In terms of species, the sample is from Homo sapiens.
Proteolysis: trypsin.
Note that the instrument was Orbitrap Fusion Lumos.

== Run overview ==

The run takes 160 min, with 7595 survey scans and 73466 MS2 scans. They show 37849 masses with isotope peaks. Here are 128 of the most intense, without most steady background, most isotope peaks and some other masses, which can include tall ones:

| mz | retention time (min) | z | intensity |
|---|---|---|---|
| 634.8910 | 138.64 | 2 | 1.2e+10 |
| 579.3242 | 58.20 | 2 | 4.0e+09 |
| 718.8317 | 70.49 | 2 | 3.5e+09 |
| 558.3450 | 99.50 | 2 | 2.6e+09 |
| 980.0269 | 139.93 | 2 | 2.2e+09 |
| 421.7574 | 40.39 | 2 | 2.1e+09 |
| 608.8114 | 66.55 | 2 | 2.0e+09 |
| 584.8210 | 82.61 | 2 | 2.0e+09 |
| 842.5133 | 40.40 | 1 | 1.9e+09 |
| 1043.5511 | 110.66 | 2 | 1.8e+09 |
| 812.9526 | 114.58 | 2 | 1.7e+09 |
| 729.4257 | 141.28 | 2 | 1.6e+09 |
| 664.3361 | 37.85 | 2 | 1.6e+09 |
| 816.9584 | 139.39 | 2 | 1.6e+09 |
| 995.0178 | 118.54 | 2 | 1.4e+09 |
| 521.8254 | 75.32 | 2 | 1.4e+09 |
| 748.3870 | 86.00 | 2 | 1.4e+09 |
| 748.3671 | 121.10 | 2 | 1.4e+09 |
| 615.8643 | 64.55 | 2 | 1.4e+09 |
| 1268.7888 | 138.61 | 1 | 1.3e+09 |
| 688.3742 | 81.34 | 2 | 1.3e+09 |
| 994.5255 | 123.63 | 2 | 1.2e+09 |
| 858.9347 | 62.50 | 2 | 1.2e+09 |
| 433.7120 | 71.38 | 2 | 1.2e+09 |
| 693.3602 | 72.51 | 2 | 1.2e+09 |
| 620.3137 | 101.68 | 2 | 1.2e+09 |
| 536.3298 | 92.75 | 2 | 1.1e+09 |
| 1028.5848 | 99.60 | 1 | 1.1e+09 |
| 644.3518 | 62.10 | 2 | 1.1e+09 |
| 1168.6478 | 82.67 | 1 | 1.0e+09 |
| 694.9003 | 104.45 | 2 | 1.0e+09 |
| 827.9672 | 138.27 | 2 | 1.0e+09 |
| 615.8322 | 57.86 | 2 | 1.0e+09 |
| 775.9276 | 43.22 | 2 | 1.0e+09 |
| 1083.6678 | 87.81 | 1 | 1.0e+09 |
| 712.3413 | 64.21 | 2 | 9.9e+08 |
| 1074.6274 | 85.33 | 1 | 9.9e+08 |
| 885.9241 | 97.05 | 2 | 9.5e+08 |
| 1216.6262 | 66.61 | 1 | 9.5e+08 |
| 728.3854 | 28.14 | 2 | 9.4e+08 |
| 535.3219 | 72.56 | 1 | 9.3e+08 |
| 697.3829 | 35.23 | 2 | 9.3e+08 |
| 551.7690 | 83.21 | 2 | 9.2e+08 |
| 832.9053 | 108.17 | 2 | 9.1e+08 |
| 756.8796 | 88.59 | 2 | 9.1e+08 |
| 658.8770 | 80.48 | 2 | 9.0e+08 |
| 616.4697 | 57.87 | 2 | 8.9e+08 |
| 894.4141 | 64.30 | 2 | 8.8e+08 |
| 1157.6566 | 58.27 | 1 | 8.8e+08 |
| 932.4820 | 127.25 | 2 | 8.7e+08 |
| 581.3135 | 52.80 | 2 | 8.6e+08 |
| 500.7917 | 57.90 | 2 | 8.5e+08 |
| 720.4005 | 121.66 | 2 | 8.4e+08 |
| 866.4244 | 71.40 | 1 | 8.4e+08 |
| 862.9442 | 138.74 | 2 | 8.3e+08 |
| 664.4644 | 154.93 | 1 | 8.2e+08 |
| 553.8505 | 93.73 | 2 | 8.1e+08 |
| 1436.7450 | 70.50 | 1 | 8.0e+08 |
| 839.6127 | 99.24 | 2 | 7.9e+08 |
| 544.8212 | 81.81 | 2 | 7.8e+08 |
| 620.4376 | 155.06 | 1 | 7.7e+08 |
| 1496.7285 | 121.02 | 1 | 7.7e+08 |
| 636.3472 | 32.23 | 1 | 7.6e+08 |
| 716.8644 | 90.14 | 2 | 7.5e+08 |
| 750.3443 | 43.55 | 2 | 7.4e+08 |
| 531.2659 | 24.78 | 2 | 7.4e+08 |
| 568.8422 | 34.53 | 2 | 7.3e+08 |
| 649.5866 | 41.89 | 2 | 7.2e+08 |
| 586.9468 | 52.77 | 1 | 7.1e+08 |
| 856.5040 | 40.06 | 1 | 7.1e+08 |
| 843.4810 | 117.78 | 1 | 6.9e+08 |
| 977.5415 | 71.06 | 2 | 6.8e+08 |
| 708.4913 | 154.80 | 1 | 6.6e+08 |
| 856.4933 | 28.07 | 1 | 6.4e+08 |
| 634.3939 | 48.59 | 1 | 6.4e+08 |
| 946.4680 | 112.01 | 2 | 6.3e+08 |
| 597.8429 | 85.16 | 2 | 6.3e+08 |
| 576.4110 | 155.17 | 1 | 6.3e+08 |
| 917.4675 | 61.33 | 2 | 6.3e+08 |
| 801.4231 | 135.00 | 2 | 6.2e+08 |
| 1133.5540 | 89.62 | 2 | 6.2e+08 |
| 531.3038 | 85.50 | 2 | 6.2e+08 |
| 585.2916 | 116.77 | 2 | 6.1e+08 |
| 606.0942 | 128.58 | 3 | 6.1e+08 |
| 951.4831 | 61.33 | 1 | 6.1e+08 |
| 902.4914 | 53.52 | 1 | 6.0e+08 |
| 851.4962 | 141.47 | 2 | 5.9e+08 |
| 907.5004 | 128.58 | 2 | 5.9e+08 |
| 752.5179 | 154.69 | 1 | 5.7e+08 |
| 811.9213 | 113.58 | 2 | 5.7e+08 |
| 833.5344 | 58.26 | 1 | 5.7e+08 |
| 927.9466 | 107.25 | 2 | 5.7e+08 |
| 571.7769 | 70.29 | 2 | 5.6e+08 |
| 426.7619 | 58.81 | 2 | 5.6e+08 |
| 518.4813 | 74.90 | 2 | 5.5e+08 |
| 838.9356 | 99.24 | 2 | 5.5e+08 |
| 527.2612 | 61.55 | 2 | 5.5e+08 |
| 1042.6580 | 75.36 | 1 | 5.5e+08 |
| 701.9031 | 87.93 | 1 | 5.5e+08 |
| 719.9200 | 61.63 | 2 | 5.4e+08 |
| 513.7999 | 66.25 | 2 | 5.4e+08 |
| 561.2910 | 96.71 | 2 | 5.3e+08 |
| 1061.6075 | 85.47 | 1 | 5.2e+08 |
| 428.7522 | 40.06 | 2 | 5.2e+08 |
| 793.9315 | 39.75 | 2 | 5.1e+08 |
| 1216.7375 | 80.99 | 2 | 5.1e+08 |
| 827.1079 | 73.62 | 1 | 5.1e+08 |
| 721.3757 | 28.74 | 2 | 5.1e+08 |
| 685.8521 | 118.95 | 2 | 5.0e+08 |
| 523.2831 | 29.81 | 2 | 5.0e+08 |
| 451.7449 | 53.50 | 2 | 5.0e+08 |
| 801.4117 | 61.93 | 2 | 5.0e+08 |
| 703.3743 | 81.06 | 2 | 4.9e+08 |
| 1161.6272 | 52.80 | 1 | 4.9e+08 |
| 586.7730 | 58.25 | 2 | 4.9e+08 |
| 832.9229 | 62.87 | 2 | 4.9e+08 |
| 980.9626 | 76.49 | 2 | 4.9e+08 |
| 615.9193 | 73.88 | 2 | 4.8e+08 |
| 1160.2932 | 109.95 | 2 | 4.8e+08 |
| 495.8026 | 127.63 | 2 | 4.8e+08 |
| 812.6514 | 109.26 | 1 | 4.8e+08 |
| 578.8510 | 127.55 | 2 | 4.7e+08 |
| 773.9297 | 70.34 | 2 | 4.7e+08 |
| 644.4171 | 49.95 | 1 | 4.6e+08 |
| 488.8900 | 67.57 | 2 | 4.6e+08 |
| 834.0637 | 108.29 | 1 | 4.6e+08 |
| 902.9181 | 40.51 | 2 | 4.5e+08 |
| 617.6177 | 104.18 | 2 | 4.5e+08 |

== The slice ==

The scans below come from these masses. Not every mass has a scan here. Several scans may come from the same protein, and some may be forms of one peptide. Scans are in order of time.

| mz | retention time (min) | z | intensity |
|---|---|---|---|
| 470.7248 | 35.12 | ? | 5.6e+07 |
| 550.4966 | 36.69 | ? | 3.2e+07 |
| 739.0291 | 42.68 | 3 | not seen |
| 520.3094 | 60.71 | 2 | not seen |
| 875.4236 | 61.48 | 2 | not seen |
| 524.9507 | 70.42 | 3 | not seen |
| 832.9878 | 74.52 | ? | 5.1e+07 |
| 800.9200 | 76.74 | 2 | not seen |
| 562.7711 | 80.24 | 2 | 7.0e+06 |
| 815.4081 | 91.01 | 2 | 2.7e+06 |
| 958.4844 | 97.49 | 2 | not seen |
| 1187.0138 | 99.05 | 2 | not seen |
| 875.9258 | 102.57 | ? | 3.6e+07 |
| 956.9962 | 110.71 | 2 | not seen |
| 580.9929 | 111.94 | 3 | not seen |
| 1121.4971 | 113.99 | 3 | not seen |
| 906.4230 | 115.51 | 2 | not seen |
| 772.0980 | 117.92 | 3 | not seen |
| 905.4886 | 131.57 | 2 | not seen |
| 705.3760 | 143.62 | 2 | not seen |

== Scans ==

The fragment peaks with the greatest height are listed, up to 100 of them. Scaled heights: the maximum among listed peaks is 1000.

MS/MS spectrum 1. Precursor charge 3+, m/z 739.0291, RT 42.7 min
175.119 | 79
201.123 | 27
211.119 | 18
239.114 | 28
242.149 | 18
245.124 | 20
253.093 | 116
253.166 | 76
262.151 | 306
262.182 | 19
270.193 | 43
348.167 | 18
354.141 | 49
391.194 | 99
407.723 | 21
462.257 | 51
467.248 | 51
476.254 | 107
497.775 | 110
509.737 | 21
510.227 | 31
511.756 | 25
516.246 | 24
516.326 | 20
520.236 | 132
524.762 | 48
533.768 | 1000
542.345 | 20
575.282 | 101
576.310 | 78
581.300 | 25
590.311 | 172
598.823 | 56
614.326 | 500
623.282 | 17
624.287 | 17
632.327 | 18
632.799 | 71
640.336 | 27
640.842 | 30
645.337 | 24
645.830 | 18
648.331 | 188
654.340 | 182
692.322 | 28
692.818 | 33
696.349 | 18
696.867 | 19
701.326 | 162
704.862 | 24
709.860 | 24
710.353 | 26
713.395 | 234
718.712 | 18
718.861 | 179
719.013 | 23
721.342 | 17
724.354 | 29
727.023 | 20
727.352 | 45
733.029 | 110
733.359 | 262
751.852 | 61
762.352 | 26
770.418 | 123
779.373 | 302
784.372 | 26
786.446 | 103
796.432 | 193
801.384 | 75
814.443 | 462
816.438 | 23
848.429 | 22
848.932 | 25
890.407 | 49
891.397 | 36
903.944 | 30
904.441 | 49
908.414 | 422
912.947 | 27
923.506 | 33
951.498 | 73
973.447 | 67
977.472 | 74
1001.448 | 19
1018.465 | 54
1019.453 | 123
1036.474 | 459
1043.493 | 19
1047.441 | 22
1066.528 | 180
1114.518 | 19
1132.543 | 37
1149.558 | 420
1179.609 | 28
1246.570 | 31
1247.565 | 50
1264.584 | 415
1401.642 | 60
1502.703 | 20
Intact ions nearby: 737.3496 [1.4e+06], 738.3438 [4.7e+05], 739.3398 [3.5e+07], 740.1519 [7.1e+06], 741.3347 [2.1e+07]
Proposed sequence: LRGTADVTHDLQEMKEESR
ID confidence: near certain, 99%
Source protein: Solute carrier family 2, facilitated glucose transporter member 1 (SLC2A1, P11166)
Marked peaks: [(175.119, "y1"), (201.123, "int(VT)"), (211.119, "int(TH-CO)"), (239.114, "int(TH)"), (242.149, "int(LQ)"), (245.124, "y2-NH3"), (253.093, "int(HD)"), (253.166, "b2-NH3"), (262.151, "y2"), (270.193, "b2"), (354.141, "int(THD)"), (391.194, "y3"), (407.723, "b8++"), (467.248, "b9-H2O++"), (476.254, "b9++"), (509.737, "y8-H2O++"), (510.227, "y8-NH3++"), (520.236, "y4"), (524.762, "b10-H2O++"), (533.768, "b10++"), (575.282, "y9++"), (581.300, "b11-H2O++"), (590.311, "b11++"), (614.326, "b6"), (624.287, "y10-NH3++"), (632.799, "y10++"), (645.337, "b12-H2O++"), (645.830, "b12-NH3++"), (648.331, "y5"), (654.340, "b12++"), (692.322, "y11-H2O++"), (692.818, "y11-NH3++"), (701.326, "y11++"), (709.860, "b13-H2O++"), (710.353, "b13-NH3++"), (713.395, "b7"), (718.861, "b13++"), (733.029, "precursor-H2O+++"), (733.359, "precursor-NH3+++"), (751.852, "y12++"), (762.352, "y6-NH3"), (779.373, "y6"), (786.446, "a8"), (796.432, "b8-H2O"), (801.384, "y13++"), (814.443, "b8"), (848.429, "b15++"), (848.932, "b15++ iso1"), (890.407, "y7-H2O"), (903.944, "b16-H2O++"), (904.441, "b16-NH3++"), (908.414, "y7"), (912.947, "b16++"), (923.506, "a9"), (951.498, "b9"), (973.447, "y17++"), (977.472, "b17++"), (1018.465, "y8-H2O"), (1019.453, "y8-NH3"), (1036.474, "y8"), (1066.528, "b10"), (1149.558, "y9"), (1179.609, "b11"), (1246.570, "y10-H2O"), (1247.565, "y10-NH3"), (1264.584, "y10"), (1401.642, "y11"), (1502.703, "y12")]

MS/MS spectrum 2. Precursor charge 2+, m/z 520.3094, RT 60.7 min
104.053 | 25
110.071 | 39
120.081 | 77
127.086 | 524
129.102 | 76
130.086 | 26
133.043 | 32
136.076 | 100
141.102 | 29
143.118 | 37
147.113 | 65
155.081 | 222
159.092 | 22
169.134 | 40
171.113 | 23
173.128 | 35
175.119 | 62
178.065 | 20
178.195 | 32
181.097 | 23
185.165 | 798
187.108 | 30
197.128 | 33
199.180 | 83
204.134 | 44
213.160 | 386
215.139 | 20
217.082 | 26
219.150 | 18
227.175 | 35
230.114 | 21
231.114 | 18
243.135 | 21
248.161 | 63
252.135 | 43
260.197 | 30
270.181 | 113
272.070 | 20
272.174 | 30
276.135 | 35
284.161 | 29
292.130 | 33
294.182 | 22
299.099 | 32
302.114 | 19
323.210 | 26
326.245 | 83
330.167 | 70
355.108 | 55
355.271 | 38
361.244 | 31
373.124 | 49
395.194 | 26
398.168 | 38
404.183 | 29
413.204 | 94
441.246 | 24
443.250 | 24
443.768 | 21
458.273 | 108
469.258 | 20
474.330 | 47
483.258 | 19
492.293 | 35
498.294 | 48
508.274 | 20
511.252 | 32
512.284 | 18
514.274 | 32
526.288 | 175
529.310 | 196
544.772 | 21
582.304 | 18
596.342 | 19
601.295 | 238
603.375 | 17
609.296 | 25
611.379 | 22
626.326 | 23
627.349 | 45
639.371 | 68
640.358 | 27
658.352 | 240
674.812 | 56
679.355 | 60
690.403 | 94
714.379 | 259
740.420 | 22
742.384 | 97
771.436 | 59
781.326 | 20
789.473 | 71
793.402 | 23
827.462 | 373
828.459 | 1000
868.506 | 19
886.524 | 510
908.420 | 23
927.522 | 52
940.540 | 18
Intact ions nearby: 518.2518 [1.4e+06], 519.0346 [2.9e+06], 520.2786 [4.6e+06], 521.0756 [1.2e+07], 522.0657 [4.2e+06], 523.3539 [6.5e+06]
Proposed sequence: VIILGDS(-18.01)GVGK
ID confidence: toss-up, 50%
Lower-ranked matches: VIILGD(-18.01)SGVGK (toss-up, 40%); anything else (long shot, 10%)
Localization is not certain.
Source protein: Ras-related protein Rab-7a (RAB7A, P51149)
Marked peaks for the first candidate: [(129.102, "y1-H2O"), (130.086, "y1-NH3"), (147.113, "y1"), (185.165, "a2"), (187.108, "y2-NH3"), (204.134, "y2"), (213.160, "b2"), (299.099, "int(GDS(-18.01)G)"), (326.245, "b3"), (601.295, "y7"), (611.379, "b6"), (714.379, "y8"), (827.462, "y9"), (940.540, "y10")]

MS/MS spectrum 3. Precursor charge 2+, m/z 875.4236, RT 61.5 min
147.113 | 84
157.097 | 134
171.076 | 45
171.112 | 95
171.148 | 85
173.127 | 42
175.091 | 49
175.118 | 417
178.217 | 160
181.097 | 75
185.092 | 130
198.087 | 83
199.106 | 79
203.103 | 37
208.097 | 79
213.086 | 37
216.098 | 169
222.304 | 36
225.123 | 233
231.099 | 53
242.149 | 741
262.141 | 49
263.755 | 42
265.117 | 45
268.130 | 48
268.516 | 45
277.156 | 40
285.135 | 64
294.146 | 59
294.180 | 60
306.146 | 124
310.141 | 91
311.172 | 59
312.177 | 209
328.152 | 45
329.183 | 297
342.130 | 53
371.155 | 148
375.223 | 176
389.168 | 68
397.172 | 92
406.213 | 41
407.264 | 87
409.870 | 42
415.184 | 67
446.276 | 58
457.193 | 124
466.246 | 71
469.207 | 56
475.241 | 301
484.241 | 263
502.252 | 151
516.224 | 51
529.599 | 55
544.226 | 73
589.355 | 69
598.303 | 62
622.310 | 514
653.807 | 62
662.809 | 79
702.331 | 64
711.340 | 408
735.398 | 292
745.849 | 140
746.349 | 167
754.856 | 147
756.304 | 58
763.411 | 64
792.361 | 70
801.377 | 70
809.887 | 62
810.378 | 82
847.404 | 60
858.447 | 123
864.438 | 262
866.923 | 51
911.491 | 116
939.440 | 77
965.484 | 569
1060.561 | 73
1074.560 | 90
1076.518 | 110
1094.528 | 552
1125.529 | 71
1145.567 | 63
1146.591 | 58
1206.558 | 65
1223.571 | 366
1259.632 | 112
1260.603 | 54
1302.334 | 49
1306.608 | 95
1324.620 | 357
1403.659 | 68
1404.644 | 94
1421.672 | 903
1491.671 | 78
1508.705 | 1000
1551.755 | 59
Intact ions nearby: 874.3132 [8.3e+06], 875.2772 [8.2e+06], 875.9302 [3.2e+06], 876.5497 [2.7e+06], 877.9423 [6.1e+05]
Proposed sequence: IQSPTEETEIFYHR
ID confidence: near certain, 99%
Source protein: Sideroflexin-4 (SFXN4, Q6P4A7)
Marked peaks: [(157.097, "int(SP-CO)"), (171.112, "int(PT-CO)"), (175.118, "y1"), (181.097, "int(PT-H2O)"), (185.092, "int(SP)"), (198.087, "int(QS-H2O)"), (199.106, "int(PT)"), (203.103, "int(TE-CO)"), (213.086, "int(TE-H2O)"), (216.098, "int(QS)"), (225.123, "b2-NH3"), (231.099, "int(TE)"), (242.149, "b2"), (310.141, "int(PTE-H2O)"), (311.172, "b3-H2O"), (312.177, "y2"), (328.152, "int(PTE)"), (329.183, "b3"), (415.184, "int(SPTE)"), (457.193, "int(PTEE)"), (475.241, "y3"), (622.310, "y4"), (653.807, "y10-H2O++"), (662.809, "y10++"), (702.331, "y11-H2O++"), (711.340, "y11++"), (735.398, "y5"), (745.849, "y12-H2O++"), (746.349, "y12-NH3++"), (754.856, "y12++"), (809.887, "y13-H2O++"), (810.378, "y13-NH3++"), (847.404, "y6-NH3"), (864.438, "y6"), (965.484, "y7"), (1076.518, "y8-H2O"), (1094.528, "y8"), (1223.571, "y9"), (1306.608, "y10-H2O"), (1324.620, "y10"), (1403.659, "y11-H2O"), (1404.644, "y11-NH3"), (1421.672, "y11"), (1491.671, "y12-NH3"), (1508.705, "y12")]

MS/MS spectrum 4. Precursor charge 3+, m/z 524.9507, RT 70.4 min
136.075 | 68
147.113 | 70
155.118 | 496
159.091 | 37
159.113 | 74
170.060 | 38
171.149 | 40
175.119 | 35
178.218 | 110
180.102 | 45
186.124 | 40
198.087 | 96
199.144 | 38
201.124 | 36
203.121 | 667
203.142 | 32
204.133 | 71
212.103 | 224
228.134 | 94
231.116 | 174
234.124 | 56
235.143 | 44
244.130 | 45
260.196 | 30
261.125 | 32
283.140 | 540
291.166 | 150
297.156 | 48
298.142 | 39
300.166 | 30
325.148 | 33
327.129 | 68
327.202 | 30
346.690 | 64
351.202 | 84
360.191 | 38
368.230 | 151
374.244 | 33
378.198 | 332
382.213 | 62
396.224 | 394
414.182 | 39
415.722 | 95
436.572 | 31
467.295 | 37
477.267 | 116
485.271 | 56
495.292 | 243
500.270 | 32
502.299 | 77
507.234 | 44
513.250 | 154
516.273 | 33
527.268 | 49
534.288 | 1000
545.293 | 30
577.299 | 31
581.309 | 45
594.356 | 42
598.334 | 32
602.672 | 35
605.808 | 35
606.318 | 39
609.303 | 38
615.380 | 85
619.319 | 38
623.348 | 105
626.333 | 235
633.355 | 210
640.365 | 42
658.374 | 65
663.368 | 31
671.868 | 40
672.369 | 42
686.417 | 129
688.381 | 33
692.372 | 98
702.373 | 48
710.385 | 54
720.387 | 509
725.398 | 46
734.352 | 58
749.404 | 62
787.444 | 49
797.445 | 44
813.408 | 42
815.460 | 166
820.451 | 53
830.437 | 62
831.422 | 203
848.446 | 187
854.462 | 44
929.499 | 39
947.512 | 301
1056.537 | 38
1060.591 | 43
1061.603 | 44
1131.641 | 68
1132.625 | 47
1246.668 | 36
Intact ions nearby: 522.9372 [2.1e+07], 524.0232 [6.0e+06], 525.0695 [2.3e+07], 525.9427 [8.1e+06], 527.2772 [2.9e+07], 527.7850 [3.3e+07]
Proposed sequence: VMPNAIVQSVGVSSGK
ID confidence: near certain, 99%
Source protein: Apoptosis-inducing factor 1, mitochondrial (AIFM1, O95831)
Marked peaks: [(147.113, "y1"), (186.124, "y2-H2O"), (203.121, "a2"), (204.133, "y2"), (212.103, "int(PN)"), (228.134, "int(VQ)"), (231.116, "b2"), (244.130, "int(SVG)"), (283.140, "int(PNA)"), (291.166, "y3"), (360.191, "y4-H2O"), (378.198, "y4"), (396.224, "int(PNAI)"), (414.182, "int(MPNA)"), (415.722, "y9-H2O++"), (477.267, "y5"), (495.292, "int(PNAIV)"), (513.250, "b5"), (516.273, "y6-H2O"), (534.288, "y6"), (598.334, "a6"), (609.303, "b6-NH3"), (623.348, "y13++"), (626.333, "b6"), (633.355, "y7"), (671.868, "y14++"), (672.369, "y14++ iso1"), (702.373, "y8-H2O"), (720.387, "y8"), (725.398, "b7"), (830.437, "y9-H2O"), (831.422, "y9-NH3"), (848.446, "y9"), (929.499, "y10-H2O"), (947.512, "y10"), (1060.591, "y11"), (1061.603, "y11 iso1"), (1131.641, "y12")]

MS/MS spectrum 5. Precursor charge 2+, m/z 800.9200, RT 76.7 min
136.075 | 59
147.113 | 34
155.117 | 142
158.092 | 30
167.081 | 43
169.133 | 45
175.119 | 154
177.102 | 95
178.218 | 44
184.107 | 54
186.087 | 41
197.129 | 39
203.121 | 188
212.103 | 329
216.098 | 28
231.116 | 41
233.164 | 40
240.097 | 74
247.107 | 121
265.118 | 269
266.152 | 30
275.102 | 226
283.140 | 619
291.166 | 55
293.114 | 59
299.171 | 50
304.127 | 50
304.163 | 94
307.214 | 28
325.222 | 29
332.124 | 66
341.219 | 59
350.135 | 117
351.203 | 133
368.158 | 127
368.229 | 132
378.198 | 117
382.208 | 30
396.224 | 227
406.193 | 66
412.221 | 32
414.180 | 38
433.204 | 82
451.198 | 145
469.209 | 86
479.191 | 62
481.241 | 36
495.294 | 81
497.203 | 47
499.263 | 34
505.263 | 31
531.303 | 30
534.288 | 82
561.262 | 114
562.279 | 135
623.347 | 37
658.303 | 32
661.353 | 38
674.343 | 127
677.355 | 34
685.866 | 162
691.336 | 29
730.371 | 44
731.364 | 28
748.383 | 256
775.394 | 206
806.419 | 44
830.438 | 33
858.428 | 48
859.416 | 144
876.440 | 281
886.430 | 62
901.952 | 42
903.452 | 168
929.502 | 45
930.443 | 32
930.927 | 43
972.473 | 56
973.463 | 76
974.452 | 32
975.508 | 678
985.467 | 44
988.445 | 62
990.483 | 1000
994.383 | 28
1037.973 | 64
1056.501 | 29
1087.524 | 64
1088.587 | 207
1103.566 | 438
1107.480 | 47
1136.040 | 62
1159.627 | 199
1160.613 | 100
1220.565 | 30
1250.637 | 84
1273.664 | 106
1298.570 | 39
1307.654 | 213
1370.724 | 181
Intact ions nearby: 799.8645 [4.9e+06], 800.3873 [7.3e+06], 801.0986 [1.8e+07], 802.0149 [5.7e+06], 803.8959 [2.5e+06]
Against scan 4, the neutral mass is about 28.00 Da heavier. The peaks in common include scan 4's b2, y1 and y3. Moved by the same mass: scan 4's y4 to 406.193, y5 to 505.263, y6 to 562.279, y7 to 661.353, y8 to 748.383.
Proposed sequence: VMPNAIVQSVGVS(+27.99)SGK
ID confidence: very likely, 85%
Lower-ranked matches: anything else (long shot, 15%)
Source protein: Apoptosis-inducing factor 1, mitochondrial (AIFM1, O95831)
Marked peaks: [(147.113, "y1"), (203.121, "a2"), (231.116, "b2"), (283.140, "int(PNA)"), (291.166, "y3"), (299.171, "int(NAI)"), (341.219, "int(IVQ)"), (396.224, "int(PNAI)"), (406.193, "y4"), (414.180, "int(MPNA)"), (495.294, "int(PNAIV)"), (505.263, "y5"), (562.279, "y6"), (623.347, "int(PNAIVQ)"), (661.353, "y7"), (677.355, "y14-NH3++"), (685.866, "y14++"), (730.371, "y8-H2O"), (748.383, "y8"), (858.428, "y9-H2O"), (859.416, "y9-NH3"), (876.440, "y9"), (975.508, "y10"), (1088.587, "y11"), (1159.627, "y12"), (1273.664, "y13"), (1370.724, "y14")]

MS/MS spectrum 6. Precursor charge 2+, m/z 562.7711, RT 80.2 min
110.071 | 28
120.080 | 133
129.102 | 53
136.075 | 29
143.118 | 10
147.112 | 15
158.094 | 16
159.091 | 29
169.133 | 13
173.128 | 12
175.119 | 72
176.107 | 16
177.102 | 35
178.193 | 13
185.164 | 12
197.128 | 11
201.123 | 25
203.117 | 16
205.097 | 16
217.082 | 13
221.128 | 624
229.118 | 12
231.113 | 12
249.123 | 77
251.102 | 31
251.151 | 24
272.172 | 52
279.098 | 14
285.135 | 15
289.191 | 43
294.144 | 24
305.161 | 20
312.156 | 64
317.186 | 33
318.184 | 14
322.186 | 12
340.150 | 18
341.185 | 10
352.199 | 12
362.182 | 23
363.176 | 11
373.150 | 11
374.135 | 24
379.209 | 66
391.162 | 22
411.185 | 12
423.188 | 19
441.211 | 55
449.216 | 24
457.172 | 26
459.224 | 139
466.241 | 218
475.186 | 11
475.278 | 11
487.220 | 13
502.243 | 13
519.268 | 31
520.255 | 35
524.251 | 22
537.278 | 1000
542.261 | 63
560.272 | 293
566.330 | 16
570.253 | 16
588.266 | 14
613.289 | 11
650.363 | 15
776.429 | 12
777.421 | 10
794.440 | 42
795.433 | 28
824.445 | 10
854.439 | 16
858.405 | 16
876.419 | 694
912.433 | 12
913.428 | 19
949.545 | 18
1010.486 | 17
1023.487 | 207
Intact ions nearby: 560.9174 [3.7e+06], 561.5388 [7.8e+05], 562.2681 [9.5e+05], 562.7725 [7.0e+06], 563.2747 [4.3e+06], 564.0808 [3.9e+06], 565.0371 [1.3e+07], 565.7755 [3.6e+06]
Proposed sequence: TFD(-18.01)EIASGFR
ID confidence: likely, 80%
Lower-ranked matches: TFDE(-18.01)IASGFR (long shot, 10%)
Localization is not certain.
Source protein: Solute carrier family 2, facilitated glucose transporter member 1 (SLC2A1, P11166)
Marked peaks for the first candidate: [(120.080, "imm(F)"), (158.094, "y1-NH3"), (175.119, "y1"), (177.102, "int(GF-CO)"), (205.097, "int(GF)"), (221.128, "a2"), (231.113, "b2-H2O"), (249.123, "b2"), (305.161, "y2-NH3"), (322.186, "y2"), (340.150, "int(D(-18.01)EI)"), (362.182, "y3-NH3"), (374.135, "int(FD(-18.01)E)"), (379.209, "y3"), (411.185, "int(D(-18.01)EIA)"), (449.216, "y4-NH3"), (457.172, "b4-H2O"), (466.241, "y4"), (475.186, "b4"), (487.220, "int(FD(-18.01)EI)"), (519.268, "y5-H2O"), (520.255, "y5-NH3"), (537.278, "y5"), (560.272, "a5"), (570.253, "b5-H2O"), (588.266, "b5"), (650.363, "y6"), (858.405, "y8-H2O"), (876.419, "y8"), (1023.487, "y9")]

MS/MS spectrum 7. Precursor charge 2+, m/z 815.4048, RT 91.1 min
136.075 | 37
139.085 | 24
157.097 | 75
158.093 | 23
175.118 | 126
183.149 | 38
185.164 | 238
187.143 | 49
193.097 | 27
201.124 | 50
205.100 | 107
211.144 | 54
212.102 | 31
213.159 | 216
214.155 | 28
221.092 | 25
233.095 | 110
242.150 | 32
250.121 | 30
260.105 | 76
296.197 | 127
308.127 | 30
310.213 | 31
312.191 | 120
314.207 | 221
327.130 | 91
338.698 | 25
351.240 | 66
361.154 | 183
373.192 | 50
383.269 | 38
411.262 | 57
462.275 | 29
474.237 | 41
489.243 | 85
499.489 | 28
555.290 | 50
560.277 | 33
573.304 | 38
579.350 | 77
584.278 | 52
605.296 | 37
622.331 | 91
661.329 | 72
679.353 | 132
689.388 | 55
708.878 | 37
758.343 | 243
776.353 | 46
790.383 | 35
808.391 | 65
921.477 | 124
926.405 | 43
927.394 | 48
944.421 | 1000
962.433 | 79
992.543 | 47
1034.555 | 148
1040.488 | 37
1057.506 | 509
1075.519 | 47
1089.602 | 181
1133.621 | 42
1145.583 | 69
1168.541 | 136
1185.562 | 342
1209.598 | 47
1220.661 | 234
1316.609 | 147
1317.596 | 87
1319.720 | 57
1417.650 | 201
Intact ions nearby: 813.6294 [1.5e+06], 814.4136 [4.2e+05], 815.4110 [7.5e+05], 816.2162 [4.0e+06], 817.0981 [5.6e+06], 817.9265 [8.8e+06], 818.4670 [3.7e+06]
Proposed sequence: unknown

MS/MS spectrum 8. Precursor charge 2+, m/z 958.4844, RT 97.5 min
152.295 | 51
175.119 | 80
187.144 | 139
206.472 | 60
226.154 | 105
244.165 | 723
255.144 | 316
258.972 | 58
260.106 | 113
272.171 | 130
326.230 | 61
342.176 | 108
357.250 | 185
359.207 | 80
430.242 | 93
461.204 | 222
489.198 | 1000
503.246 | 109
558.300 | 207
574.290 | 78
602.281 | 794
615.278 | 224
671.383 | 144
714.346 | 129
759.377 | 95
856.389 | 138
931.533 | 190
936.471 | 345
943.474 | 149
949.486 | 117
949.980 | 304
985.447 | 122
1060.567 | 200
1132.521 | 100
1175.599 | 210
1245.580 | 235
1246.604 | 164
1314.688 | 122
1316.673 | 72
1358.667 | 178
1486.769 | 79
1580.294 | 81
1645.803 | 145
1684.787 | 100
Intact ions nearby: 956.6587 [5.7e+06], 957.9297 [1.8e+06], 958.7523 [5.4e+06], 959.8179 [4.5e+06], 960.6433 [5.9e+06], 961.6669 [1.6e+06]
Proposed sequence: TLD(-18.01)SWRDEFLIQASPR
ID confidence: toss-up, 45%
Lower-ranked matches: TLDSWRD(-18.01)EFLIQASPR (long shot, 25%); TLDS(-18.01)WRDEFLIQASPR (long shot, 15%); T(-18.01)LDSWRDEFLIQASPR (long shot, 5%)
Localization is not certain.
Source protein: Ras-related protein Rab-7a (RAB7A, P51149)
Marked peaks for the first candidate: [(175.119, "y1"), (187.144, "a2"), (255.144, "y2-NH3"), (272.171, "y2"), (342.176, "y3-NH3"), (359.207, "y3"), (430.242, "y4"), (558.300, "y5"), (671.383, "y6"), (856.389, "b7"), (931.533, "y8"), (949.486, "precursor-H2O++"), (949.980, "precursor-NH3++"), (985.447, "b8"), (1060.567, "y9"), (1132.521, "b9"), (1175.599, "y10"), (1245.580, "b10"), (1314.688, "y11-NH3"), (1358.667, "b11"), (1684.787, "y14-NH3")]

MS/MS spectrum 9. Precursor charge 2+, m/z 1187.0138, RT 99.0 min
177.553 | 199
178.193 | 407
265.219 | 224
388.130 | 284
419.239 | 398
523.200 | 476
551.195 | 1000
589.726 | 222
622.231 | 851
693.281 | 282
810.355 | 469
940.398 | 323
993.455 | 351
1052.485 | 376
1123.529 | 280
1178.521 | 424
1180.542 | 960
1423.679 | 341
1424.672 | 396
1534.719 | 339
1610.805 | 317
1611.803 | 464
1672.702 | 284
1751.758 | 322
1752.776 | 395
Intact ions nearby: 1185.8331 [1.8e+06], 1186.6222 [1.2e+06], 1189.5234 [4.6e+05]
Proposed sequence: C(+39.99)PFYAAEQDKGALEGSSC(+57.02)PFR
ID confidence: likely, 70%
Lower-ranked matches: anything else (long shot, 30%)
Source protein: Heme oxygenase 2 (HMOX2, P30519), if the peptide is right
Marked peaks: [(388.130, "b3"), (419.239, "y3"), (523.200, "a4"), (551.195, "b4"), (622.231, "b5"), (693.281, "b6"), (810.355, "y7"), (993.455, "y18++"), (1052.485, "y9"), (1123.529, "y10"), (1178.521, "precursor-NH3++"), (1180.542, "y11"), (1423.679, "y13"), (1424.672, "y13 iso1"), (1534.719, "y14-NH3")]

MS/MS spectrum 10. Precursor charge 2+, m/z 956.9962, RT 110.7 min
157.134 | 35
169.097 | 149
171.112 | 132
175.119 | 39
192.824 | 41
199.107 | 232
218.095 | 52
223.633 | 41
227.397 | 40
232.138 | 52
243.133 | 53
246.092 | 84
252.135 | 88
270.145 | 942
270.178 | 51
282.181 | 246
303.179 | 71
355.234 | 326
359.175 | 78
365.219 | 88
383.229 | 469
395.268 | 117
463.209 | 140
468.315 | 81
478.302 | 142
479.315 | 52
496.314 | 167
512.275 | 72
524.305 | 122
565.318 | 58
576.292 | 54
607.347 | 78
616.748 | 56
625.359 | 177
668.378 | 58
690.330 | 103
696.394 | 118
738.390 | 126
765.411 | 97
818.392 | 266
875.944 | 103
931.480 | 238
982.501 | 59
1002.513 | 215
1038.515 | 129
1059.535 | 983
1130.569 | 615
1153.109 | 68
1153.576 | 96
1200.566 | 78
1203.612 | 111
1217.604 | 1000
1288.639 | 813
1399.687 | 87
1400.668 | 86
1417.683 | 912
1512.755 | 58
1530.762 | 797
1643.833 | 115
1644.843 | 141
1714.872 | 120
Proposed sequence: TPAILEASAGAIQNLC(+57.02)AGR
ID confidence: near certain, 99%
Source protein: Catenin delta-1 (CTNND1, O60716)
Marked peaks: [(169.097, "int(PA)"), (171.112, "a2"), (175.119, "y1"), (199.107, "b2"), (232.138, "y2"), (243.133, "int(LE)"), (252.135, "b3-H2O"), (270.145, "b3"), (282.181, "int(PAI)"), (303.179, "y3"), (355.234, "a4"), (365.219, "b4-H2O"), (383.229, "b4"), (395.268, "int(PAIL)"), (463.209, "y4"), (468.315, "a5"), (478.302, "b5-H2O"), (496.314, "b5"), (524.305, "int(PAILE)"), (576.292, "y5"), (607.347, "b6-H2O"), (625.359, "b6"), (690.330, "y6"), (696.394, "b7"), (765.411, "b8-H2O"), (818.392, "y7"), (931.480, "y8"), (982.501, "b11"), (1002.513, "y9"), (1059.535, "y10"), (1130.569, "y11"), (1200.566, "y12-NH3"), (1217.604, "y12"), (1288.639, "y13"), (1399.687, "y14-H2O"), (1400.668, "y14-NH3"), (1417.683, "y14"), (1512.755, "y15-H2O"), (1530.762, "y15"), (1643.833, "y16"), (1644.843, "y16 iso1"), (1714.872, "y17")]

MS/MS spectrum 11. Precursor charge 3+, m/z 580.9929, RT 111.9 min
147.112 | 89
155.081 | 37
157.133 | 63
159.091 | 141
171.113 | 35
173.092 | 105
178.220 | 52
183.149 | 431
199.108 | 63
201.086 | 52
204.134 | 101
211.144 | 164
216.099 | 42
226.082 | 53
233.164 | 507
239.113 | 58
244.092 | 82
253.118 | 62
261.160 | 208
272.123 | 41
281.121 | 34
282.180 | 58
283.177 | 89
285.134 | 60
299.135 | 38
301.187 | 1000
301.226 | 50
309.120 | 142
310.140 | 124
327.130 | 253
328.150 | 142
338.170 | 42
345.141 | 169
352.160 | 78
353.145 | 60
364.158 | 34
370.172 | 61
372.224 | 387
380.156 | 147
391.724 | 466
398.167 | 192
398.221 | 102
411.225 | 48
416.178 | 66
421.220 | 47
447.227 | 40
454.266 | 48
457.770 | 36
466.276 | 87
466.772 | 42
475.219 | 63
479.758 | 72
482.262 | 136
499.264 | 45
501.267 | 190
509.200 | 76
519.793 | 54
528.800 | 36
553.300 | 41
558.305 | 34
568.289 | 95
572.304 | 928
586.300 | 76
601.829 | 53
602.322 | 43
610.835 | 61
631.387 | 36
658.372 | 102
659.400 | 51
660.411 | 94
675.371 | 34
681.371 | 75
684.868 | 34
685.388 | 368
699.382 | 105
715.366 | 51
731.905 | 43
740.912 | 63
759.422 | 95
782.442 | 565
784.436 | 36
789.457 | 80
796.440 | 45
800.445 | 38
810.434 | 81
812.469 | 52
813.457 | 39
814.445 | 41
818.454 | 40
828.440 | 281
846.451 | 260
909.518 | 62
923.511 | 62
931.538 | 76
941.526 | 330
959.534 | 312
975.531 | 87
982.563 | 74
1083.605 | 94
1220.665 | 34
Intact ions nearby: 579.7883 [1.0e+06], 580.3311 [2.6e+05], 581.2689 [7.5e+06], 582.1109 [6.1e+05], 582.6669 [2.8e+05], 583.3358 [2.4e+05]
Proposed sequence: LFLFHTSLPIAEAPGK
ID confidence: near certain, 99%
Source protein: Protein transport protein Sec24C (SEC24C, P53992)
Marked peaks: [(147.112, "y1"), (155.081, "int(PG)"), (173.092, "int(AE-CO)"), (183.149, "int(LP-CO)"), (201.086, "int(AE)"), (204.134, "y2"), (211.144, "int(LP)"), (233.164, "a2"), (239.113, "int(HT)"), (261.160, "b2"), (272.123, "int(AEA)"), (282.180, "int(PIA)"), (283.177, "y3-H2O"), (285.134, "int(FH)"), (301.187, "y3"), (372.224, "y4"), (391.724, "y8++"), (398.221, "int(LFH)"), (411.225, "int(PIAE)"), (482.262, "int(PIAEA)"), (499.264, "int(LFHT)"), (501.267, "y5"), (519.793, "b9-H2O++"), (528.800, "b9++"), (572.304, "y6"), (601.829, "y12-H2O++"), (602.322, "y12-NH3++"), (610.835, "y12++"), (658.372, "b5"), (675.371, "y13-H2O++"), (685.388, "y7"), (731.905, "y14-H2O++"), (740.912, "y14++"), (759.422, "b6"), (782.442, "y8"), (814.445, "y15++"), (818.454, "a7"), (828.440, "b7-H2O"), (846.451, "b7"), (931.538, "a8"), (941.526, "b8-H2O"), (959.534, "b8"), (982.563, "y10"), (1083.605, "y11"), (1220.665, "y12")]

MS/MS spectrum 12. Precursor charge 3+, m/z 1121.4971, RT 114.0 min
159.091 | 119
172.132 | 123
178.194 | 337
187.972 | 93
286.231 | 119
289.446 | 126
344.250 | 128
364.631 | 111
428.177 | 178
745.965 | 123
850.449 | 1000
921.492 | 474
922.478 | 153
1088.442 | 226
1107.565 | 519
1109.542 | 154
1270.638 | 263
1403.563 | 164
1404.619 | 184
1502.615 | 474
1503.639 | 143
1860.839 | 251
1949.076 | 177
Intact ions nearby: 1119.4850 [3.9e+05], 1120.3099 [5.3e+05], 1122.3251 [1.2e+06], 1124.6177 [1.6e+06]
Proposed sequence: LRSY(+79.97)EDMIGEEVPSDQYYWAPLAQHER
ID confidence: toss-up, 50%
Lower-ranked matches: LRS(+79.97)YEDMIGEEVPSDQYYWAPLAQHER (long shot, 35%)
Localization is not certain.
Source protein: Catenin delta-1 (CTNND1, O60716)
Marked peaks for the first candidate: [(159.091, "imm(W)"), (428.177, "int(PSDQ)"), (850.449, "y7"), (921.492, "y8"), (1088.442, "b8"), (1107.565, "y9"), (1270.638, "y10"), (1403.563, "b11"), (1502.615, "b12"), (1503.639, "y24++"), (1860.839, "y15")]

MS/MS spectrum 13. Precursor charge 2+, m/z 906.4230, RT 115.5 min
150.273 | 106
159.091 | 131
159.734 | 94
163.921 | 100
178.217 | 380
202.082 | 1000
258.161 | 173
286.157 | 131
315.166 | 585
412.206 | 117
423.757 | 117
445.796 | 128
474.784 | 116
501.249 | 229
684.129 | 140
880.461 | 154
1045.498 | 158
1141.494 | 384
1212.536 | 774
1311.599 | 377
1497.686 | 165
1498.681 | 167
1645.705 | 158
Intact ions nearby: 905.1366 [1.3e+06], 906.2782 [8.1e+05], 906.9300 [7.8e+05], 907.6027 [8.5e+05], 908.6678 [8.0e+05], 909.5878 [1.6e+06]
Proposed sequence: SNIWVAGDAAC(+57.02)FYD(-18.01)IK
ID confidence: long shot, 20%
Lower-ranked matches: SNIWVAGD(-18.01)AAC(+57.02)FYDIK (long shot, 20%); anything else (toss-up, 60%)
Localization is not certain.
Source protein: Apoptosis-inducing factor 1, mitochondrial (AIFM1, O95831), if the peptide is right
Marked peaks for the first candidate: [(159.091, "imm(W)"), (202.082, "b2"), (258.161, "int(WV-CO)"), (286.157, "int(WV)"), (315.166, "b3"), (501.249, "b4"), (1141.494, "y10"), (1212.536, "y11"), (1311.599, "y12"), (1497.686, "y13"), (1498.681, "y13 iso1")]

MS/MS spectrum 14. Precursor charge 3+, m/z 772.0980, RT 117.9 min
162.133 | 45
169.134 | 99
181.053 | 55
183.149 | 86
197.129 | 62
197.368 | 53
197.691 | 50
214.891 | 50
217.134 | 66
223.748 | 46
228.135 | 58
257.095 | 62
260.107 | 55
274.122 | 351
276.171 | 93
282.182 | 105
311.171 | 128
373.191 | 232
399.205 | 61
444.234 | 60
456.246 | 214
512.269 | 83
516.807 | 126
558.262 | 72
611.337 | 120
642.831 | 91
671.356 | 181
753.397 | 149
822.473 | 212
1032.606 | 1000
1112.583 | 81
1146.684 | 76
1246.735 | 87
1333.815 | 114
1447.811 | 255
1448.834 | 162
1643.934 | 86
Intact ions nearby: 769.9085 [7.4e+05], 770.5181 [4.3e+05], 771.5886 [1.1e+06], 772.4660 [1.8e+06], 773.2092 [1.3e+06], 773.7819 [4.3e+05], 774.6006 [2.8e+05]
Proposed sequence: unassigned

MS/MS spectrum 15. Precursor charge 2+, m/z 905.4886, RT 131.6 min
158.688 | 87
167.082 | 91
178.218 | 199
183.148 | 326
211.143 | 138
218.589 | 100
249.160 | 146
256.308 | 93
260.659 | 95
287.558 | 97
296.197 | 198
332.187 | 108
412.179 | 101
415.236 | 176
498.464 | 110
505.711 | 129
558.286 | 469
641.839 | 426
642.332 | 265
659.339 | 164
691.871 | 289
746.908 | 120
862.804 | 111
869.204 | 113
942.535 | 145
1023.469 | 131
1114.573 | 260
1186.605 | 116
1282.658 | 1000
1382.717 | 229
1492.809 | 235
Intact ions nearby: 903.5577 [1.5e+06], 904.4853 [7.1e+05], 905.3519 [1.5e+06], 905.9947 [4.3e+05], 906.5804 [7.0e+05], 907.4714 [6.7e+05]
Proposed sequence: KFVIPLDEDEVPPGVR
ID confidence: toss-up, 60%
Lower-ranked matches: anything else (toss-up, 40%)
Source protein: Isoform 4 of DNA excision repair protein ERCC-1 (ERCC1, P07992-4), if the peptide is right
Marked peaks: [(691.871, "b12++"), (942.535, "b8"), (1186.605, "b10"), (1382.717, "b12")]

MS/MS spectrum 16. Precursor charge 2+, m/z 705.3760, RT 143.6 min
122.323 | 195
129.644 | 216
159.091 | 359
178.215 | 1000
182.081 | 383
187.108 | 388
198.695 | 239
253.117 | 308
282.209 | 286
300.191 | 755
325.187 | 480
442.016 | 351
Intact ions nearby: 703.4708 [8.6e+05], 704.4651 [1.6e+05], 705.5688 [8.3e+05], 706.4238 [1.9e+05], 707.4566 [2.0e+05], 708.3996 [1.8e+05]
Proposed sequence: SVILPQVFLC(+57.02)AY
ID confidence: likely, 75%
Lower-ranked matches: anything else (long shot, 25%)
Source protein: Sideroflexin-4 (SFXN4, Q6P4A7), if the peptide is right
Marked peaks: [(182.081, "y1"), (187.108, "b2"), (253.117, "y2"), (300.191, "b3"), (325.187, "int(PQV)")]

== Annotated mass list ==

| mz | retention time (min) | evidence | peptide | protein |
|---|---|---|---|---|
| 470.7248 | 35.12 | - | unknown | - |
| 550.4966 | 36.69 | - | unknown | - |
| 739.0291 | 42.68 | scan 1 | LRGTADVTHDLQEMKEESR | SLC2A1 |
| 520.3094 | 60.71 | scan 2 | VIILGDS(-18.01)GVGK (site uncertain) | RAB7A |
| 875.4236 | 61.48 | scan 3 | IQSPTEETEIFYHR | SFXN4 |
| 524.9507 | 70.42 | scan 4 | VMPNAIVQSVGVSSGK | AIFM1 |
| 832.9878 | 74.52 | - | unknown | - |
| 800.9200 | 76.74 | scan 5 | VMPNAIVQSVGVS(+27.99)SGK | AIFM1 |
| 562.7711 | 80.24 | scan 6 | TFD(-18.01)EIASGFR (site uncertain) | SLC2A1 |
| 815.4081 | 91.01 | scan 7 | unknown | - |
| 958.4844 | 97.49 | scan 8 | TLD(-18.01)SWRDEFLIQASPR (site uncertain) | RAB7A |
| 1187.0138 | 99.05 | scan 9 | C(+39.99)PFYAAEQDKGALEGSSC(+57.02)PFR (uncertain) | HMOX2, if the peptide is right |
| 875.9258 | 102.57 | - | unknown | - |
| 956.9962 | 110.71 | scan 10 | TPAILEASAGAIQNLC(+57.02)AGR | CTNND1 |
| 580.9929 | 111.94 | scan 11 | LFLFHTSLPIAEAPGK | SEC24C |
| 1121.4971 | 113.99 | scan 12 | LRSY(+79.97)EDMIGEEVPSDQYYWAPLAQHER (site uncertain) | CTNND1 |
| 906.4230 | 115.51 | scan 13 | SNIWVAGDAAC(+57.02)FYD(-18.01)IK (only a guess) | AIFM1, if the peptide is right |
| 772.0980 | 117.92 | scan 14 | unknown | - |
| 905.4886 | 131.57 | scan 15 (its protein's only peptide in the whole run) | KFVIPLDEDEVPPGVR (uncertain) | ERCC1, if the peptide is right (rests on one peptide) |
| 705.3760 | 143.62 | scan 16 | SVILPQVFLC(+57.02)AY (uncertain) | SFXN4, if the peptide is right |

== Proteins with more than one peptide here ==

- Scans 1 and 6: 2 peptides of Solute carrier family 2, facilitated glucose transporter member 1 (SLC2A1, P11166). These scans cover residues 231-249 and 459-468 of its 492 residues.
- Scans 2 and 8: 2 peptides of Ras-related protein Rab-7a (RAB7A, P51149). These scans cover residues 11-21 and 98-113 of its 207 residues.
- Scans 10 and 12: 2 peptides of Catenin delta-1 (CTNND1, O60716). These scans cover residues 318-344 and 677-695 of its 968 residues.